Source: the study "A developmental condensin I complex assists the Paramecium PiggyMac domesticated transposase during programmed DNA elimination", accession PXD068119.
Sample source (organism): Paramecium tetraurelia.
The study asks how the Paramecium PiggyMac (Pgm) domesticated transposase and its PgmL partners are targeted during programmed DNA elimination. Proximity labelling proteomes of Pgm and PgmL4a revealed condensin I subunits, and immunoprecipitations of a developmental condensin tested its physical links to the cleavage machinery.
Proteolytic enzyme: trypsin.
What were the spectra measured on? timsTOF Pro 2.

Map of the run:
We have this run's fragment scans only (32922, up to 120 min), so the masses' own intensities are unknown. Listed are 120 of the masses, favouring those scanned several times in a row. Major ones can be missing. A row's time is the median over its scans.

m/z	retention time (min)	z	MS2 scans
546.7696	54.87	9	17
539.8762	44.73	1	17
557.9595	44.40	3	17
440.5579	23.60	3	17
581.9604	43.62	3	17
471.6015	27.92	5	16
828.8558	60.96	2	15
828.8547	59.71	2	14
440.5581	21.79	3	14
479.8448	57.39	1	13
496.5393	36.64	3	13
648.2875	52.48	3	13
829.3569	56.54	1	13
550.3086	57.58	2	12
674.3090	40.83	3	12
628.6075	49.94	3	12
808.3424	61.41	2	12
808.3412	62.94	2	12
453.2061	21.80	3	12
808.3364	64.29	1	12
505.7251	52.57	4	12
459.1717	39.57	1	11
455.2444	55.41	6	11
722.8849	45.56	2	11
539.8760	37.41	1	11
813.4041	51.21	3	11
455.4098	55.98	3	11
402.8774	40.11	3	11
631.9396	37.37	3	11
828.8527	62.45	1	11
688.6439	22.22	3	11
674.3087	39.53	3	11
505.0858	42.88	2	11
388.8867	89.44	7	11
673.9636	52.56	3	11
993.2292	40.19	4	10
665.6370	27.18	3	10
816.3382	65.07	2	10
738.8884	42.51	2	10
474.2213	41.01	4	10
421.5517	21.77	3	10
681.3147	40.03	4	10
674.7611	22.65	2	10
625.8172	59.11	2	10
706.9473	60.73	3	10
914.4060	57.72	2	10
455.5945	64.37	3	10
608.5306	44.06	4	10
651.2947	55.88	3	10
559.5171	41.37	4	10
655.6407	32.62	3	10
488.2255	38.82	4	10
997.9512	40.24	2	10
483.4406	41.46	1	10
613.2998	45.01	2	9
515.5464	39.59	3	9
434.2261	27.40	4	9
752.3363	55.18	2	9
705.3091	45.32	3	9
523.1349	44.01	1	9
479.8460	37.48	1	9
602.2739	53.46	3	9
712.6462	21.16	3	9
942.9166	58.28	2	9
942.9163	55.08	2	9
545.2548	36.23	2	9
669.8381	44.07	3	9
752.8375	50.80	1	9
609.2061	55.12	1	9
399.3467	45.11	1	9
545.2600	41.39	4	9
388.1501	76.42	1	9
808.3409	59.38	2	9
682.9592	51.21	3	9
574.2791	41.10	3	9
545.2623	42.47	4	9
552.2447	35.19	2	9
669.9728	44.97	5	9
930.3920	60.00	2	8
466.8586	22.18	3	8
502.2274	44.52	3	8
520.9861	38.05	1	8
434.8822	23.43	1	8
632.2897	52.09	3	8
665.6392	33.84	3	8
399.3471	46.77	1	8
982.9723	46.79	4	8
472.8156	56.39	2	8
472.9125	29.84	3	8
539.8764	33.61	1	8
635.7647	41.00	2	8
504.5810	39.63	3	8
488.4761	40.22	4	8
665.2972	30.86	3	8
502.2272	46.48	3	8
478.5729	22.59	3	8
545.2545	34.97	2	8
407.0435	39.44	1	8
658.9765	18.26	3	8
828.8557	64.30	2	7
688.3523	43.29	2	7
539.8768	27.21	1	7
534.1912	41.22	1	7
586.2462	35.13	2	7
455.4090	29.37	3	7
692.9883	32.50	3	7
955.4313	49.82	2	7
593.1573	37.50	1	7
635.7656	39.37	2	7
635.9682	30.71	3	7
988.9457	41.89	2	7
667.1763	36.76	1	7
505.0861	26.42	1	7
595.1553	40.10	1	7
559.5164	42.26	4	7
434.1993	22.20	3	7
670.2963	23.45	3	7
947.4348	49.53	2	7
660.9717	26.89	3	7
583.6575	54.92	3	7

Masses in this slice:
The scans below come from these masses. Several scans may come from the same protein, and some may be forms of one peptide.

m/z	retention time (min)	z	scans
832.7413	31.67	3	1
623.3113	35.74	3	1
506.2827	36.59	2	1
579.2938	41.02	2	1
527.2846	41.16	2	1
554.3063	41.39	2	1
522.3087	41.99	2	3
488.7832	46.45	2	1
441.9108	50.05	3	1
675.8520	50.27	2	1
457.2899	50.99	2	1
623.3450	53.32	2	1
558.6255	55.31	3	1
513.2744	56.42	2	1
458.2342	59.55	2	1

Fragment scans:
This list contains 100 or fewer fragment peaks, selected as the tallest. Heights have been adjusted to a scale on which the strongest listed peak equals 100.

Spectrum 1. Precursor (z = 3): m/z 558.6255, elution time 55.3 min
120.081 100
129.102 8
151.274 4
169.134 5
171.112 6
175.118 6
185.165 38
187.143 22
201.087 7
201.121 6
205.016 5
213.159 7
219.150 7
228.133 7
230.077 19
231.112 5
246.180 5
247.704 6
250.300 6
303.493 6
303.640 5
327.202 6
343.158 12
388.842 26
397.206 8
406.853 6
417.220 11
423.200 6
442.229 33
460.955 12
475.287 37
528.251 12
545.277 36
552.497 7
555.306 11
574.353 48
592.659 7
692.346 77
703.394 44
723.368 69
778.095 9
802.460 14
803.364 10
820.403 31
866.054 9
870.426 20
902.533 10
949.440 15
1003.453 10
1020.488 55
Peptide matches:
- VIDNLVAEQFQNQR | confident, 99%
Source protein: 40S ribosomal protein S8 (GSPATT00009374001, A0CQF9)
Fragment annotation: y1 (175.12), y3 (417.22), y4 (545.28), y5 (692.35), y6 (820.40), y7 (949.44), y8 (1020.49), b2 (213.16), b4 (442.23), y4-NH3 (528.25), y8-NH3 (1003.45), a2 (185.17), int(VA) (171.11), int(AE) (201.09), int(NL) (228.13), int(DN) (230.08), int(NLV) (327.20), int(IDN) (343.16), Imm-F (120.08)

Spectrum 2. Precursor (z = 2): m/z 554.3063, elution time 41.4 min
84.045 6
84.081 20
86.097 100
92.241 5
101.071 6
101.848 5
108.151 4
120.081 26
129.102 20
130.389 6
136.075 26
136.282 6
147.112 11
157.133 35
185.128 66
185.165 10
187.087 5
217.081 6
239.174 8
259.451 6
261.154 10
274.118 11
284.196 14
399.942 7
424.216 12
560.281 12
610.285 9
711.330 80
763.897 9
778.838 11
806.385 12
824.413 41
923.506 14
Peptide matches:
- LAVLTADYNK | confident, 99%
Source protein: PtDNAH9b protein (PtDNAH9b, A0A383SAY1)
Fragment annotation: y1 (147.11), y2 (261.15), y3 (424.22), y5 (610.29), y6 (711.33), y7 (824.41), b2 (185.13), b3 (284.20), y1-H2O (129.10), a2 (157.13), Imm-K-NH3 (84.08), Imm-L/I (86.10), Imm-Y (136.08)

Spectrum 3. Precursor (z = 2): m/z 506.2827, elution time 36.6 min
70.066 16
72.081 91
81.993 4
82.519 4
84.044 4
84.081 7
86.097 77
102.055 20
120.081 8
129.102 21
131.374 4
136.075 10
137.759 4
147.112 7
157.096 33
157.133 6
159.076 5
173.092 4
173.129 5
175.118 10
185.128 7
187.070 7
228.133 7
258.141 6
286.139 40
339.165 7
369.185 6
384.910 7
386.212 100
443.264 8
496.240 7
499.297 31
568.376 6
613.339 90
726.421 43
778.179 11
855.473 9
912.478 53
Peptide matches:
- VGELNLPNR | confident, 99%
Source protein: NADH:flavin oxidoreductase/NADH oxidase N-terminal domain-containing protein (GSPATT00001737001, A0D6M9)
Fragment annotation: y1 (175.12), y3 (386.21), y4 (499.30), y5 (613.34), y6 (726.42), y7 (855.47), y8 (912.48), b2 (157.10), b3 (286.14), y3-NH3 (369.19), b5-NH3 (496.24), a2 (129.10), a3 (258.14), int(GE-CO) (159.08), int(GE) (187.07), int(LN) (228.13), Imm-P (70.07), Imm-V (72.08), Imm-E-H2O (84.04), Imm-L/I (86.10), Imm-E (102.06)

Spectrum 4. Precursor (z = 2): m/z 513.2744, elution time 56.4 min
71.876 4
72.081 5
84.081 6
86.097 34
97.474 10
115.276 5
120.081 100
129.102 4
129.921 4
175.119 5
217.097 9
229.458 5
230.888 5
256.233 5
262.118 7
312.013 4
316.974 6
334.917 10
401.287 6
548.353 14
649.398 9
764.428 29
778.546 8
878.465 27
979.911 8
Peptide matches:
- FNDTFILR | confident, 99%
Source protein: PtDNAH9b protein (PtDNAH9b, A0A383SAY1)
Fragment annotation: y1 (175.12), y3 (401.29), y4 (548.35), y5 (649.40), y6 (764.43), y7 (878.47), b2 (262.12), Imm-L/I (86.10), Imm-F (120.08)

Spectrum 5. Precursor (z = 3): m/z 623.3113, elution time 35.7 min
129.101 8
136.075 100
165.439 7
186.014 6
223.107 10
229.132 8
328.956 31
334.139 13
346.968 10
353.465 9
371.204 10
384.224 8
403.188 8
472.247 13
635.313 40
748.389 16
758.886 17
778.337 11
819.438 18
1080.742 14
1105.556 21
Peptide matches:
- TSYPASGVTNAAIYTHSK | fairly confident, 90%
Source protein: Peptidase C39-like domain-containing protein (GSPATT00012451001, A0D1L0)
Fragment annotation: y3 (371.20), y4 (472.25), y5 (635.31), y6 (748.39), y7 (819.44), y10 (1105.56), y15^2+ (758.89), y1-H2O (129.10), b3-H2O (334.14), Imm-Y (136.08)

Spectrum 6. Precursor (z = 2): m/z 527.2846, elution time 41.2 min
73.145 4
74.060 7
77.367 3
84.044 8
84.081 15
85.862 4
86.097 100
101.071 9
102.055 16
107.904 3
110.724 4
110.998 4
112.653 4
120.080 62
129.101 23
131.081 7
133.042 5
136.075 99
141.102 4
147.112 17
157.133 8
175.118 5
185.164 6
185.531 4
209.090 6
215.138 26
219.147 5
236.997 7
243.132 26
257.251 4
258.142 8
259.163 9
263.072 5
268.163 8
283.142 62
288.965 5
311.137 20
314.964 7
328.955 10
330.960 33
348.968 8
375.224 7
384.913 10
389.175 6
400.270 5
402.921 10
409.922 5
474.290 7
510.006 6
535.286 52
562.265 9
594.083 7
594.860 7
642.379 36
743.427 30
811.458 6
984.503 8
Peptide matches:
- YFTPAVVEK | fairly confident, 95%
Source protein: Arginine kinase (GSPATT00017139001, A0DIA0)
Fragment annotation: y1 (147.11), y3 (375.22), y4 (474.29), y6 (642.38), y7 (743.43), b2 (311.14), y1-H2O (129.10), y2-H2O (258.14), b5-H2O (562.27), a2 (283.14), int(PAV) (268.16), Imm-T (74.06), Imm-E-H2O (84.04), Imm-K-NH3 (84.08), Imm-E (102.06), Imm-F (120.08), Imm-Y (136.08)

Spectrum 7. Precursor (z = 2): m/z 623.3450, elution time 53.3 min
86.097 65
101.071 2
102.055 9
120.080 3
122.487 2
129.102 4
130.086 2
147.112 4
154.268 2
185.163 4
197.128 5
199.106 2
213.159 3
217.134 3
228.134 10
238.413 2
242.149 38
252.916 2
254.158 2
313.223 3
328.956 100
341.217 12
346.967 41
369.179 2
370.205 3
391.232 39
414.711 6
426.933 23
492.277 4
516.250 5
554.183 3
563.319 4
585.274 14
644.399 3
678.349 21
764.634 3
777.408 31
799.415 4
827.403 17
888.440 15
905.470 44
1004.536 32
Peptide matches:
- GAIVQVDATPFK | confident, 99%
Source protein: 40S ribosomal protein S8 (GSPATT00009374001, A0CQF9)
Fragment annotation: y1 (147.11), y3 (391.23), y4 (492.28), y5 (563.32), y6 (678.35), y7 (777.41), y8 (905.47), y9 (1004.54), b3 (242.15), b4 (341.22), y1-H2O (129.10), y1-NH3 (130.09), y8-NH3 (888.44), a2 (101.07), a4 (313.22), int(IV-CO) (185.16), int(TP) (199.11), int(IV) (213.16), int(VQ) (228.13), Imm-L/I (86.10), Imm-F (120.08)

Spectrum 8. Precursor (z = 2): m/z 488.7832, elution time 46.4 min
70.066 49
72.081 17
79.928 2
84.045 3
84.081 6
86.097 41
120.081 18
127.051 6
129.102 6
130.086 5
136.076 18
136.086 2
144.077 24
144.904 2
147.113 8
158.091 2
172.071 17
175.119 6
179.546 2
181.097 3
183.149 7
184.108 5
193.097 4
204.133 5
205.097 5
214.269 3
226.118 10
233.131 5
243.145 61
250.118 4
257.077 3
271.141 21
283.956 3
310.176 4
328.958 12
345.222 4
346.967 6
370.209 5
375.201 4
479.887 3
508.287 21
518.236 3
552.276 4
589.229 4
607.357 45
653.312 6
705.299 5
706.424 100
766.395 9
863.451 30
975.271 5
Peptide matches:
- (+57.02)-NVVVYGLR | fairly confident, 90%
Source protein: 40S ribosomal protein S24 (GSPATT00032798001, A0BWM9)
Fragment annotation: y1 (175.12), y3 (345.22), y4 (508.29), y5 (607.36), y6 (706.42), b1 (172.07), b2 (271.14), b3 (370.21), y1-NH3 (158.09), a1 (144.08), a2 (243.15), Imm-V (72.08), Imm-L/I (86.10), Imm-Y (136.08)

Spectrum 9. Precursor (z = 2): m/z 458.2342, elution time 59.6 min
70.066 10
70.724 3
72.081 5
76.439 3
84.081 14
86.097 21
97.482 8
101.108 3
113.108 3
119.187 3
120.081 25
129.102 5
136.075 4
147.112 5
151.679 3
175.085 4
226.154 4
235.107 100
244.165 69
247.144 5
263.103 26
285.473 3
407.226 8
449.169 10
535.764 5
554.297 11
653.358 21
Peptide matches:
- DFVFYPK | confident, 99%
Source protein: Glutathione S-transferase (GSPATT00005873001, A0BZQ4)
Fragment annotation: y1 (147.11), y2 (244.17), y3 (407.23), y4 (554.30), y5 (653.36), b2 (263.10), y1-H2O (129.10), y2-H2O (226.15), a2 (235.11), int(FV) (247.14), Imm-P (70.07), Imm-V (72.08), Imm-K-NH3 (84.08), Imm-K (101.11), Imm-F (120.08), Imm-Y (136.08)

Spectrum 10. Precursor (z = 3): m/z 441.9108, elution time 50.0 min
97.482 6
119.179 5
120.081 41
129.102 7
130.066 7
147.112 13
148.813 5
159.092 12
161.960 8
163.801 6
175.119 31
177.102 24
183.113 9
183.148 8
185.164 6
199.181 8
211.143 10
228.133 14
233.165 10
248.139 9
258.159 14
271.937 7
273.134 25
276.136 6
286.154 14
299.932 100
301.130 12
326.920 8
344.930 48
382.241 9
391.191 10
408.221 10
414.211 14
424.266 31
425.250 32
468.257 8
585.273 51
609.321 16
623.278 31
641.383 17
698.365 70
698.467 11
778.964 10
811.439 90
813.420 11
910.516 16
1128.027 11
Peptide matches:
- INWVILGHSER | confident, 99%
Source protein: Triosephosphate isomerase (GSPATT00033421001, A0BYF1)
Fragment annotation: y1 (175.12), y3 (391.19), y5 (585.27), y6 (698.37), y7 (811.44), y8 (910.52), b2 (228.13), b3 (414.21), y2-H2O (286.15), Imm-W (159.09)

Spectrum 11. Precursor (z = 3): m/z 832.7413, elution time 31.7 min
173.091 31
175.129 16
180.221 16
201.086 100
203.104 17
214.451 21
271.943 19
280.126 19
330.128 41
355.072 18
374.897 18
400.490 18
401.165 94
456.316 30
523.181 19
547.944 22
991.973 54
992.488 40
Peptide matches:
- AEEAIPETQEGEEGQEGQKPIVK | tentative, 60%
- anything else | tentative, 40%
Source protein: Uncharacterized protein (GSPATT00032418001, A0BUG9), if the peptide is right
Fragment annotation: y4 (456.32), y18^2+ (991.97), b2 (201.09), b3 (330.13), b4 (401.17), a2 (173.09)

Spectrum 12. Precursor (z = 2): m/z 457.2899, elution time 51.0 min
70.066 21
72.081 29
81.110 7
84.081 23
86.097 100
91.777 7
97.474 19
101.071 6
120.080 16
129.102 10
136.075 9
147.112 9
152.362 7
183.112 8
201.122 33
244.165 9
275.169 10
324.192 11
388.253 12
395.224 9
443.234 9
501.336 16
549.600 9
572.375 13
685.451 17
Peptide matches:
- EVLALLQK | confident, 98%
Source protein: Proteasome alpha-type subunits domain-containing protein (GSPATT00024221001, A0E876)
Fragment annotation: y1 (147.11), y2 (275.17), y3 (388.25), y4 (501.34), y5 (572.38), y6 (685.45), y1-H2O (129.10), b3-H2O (324.19), b4-H2O (395.22), a2 (201.12), Imm-V (72.08), Imm-K-NH3 (84.08), Imm-L/I (86.10), Imm-Q (101.07)

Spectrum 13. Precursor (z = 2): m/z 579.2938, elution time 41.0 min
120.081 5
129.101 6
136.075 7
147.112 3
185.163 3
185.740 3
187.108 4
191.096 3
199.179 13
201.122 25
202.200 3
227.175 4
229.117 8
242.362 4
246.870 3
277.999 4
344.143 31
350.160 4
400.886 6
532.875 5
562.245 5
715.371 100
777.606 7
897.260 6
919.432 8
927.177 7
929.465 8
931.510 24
Peptide matches:
- DIDVPTDQVR | tentative, 45%
- anything else | tentative, 55%
Source protein: PtDNAH9b protein (PtDNAH9b, A0A383SAY1), if the peptide is right
Fragment annotation: y6 (715.37), y8 (929.47), b2 (229.12), b3 (344.14), a2 (201.12)

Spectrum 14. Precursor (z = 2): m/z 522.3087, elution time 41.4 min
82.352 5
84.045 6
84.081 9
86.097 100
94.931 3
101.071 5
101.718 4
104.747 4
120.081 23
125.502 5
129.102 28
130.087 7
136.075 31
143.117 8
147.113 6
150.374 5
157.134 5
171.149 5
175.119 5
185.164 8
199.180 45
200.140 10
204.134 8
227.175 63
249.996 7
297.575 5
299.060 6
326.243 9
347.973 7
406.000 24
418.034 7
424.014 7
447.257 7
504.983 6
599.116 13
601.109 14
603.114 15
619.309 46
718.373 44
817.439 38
Peptide matches:
- LLVVGDGSVGK | confident, 99%
Source protein: Uncharacterized protein (GSPATT00005447001, A0BQ79)
Fragment annotation: y1 (147.11), y2 (204.13), y5 (447.26), y7 (619.31), y8 (718.37), y9 (817.44), b2 (227.18), b3 (326.24), y1-H2O (129.10), y1-NH3 (130.09), a2 (199.18), Imm-K-NH3 (84.08), Imm-L/I (86.10)

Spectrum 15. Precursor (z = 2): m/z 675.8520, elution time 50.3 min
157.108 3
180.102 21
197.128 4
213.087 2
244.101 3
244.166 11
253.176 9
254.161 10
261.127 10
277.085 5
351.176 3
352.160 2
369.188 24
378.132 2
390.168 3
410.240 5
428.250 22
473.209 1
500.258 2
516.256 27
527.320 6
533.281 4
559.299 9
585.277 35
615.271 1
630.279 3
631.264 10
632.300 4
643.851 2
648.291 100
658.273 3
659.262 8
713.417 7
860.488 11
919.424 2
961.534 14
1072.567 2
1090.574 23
Peptide matches:
- IM(+15.99)ETFSVVPSPK | confident, 99%
Source protein: Tubulin beta chain (bPT2, P33188)
Fragment annotation: y2 (244.17), y4 (428.25), y5 (527.32), y7 (713.42), y8 (860.49), y9 (961.53), y10 (1090.57), b2 (261.13), b3 (390.17), y4-H2O (410.24), y10-H2O (1072.57), b2-CH4SO (197.13), b4-H2O (473.21), parent-CH4SO^2+ (643.85), int(M(+15.99)ET) (378.13)

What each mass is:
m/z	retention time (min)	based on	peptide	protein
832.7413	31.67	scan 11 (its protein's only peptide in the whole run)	AEEAIPETQEGEEGQEGQKPIVK (uncertain)	Uncharacterized protein (A0BUG9), if the peptide is right (rests on one peptide)
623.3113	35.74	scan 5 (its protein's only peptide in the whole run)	TSYPASGVTNAAIYTHSK	Peptidase C39-like domain-containing protein (A0D1L0) (rests on one peptide)
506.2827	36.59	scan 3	VGELNLPNR	NADH:flavin oxidoreductase/NADH oxidase N-terminal domain-containing protein (A0D6M9)
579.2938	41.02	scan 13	DIDVPTDQVR (only a guess)	PtDNAH9b, if the peptide is right
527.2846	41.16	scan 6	YFTPAVVEK	Arginine kinase (A0DIA0)
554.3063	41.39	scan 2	LAVLTADYNK	PtDNAH9b
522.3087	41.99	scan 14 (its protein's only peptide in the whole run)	LLVVGDGSVGK	Uncharacterized protein (A0BQ79) (rests on one peptide)
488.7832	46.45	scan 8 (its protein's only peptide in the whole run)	(+57.02)-NVVVYGLR	40S ribosomal protein S24 (A0BWM9) (rests on one peptide)
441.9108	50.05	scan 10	INWVILGHSER	Triosephosphate isomerase (A0BYF1)
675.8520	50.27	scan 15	IM(+15.99)ETFSVVPSPK	bPT2
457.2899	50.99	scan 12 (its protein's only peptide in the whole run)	EVLALLQK	Proteasome alpha-type subunits domain-containing protein (A0E876) (rests on one peptide)
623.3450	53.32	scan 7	GAIVQVDATPFK	40S ribosomal protein S8 (A0CQF9)
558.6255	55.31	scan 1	VIDNLVAEQFQNQR	40S ribosomal protein S8 (A0CQF9)
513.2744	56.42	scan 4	FNDTFILR	PtDNAH9b
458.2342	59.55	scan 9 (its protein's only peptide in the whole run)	DFVFYPK	Glutathione S-transferase (A0BZQ4) (rests on one peptide)

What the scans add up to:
- Scans 1 and 7: 2 peptides of 40S ribosomal protein S8 (GSPATT00009374001, A0CQF9). These scans cover residues 101-112 and 157-170 of its 207 residues.
- Scans 2 and 4: 2 peptides of PtDNAH9b protein (PtDNAH9b, A0A383SAY1). These scans cover residues 110-117 and 2889-2898 of its 4183 residues. Scan 13 may belong here too.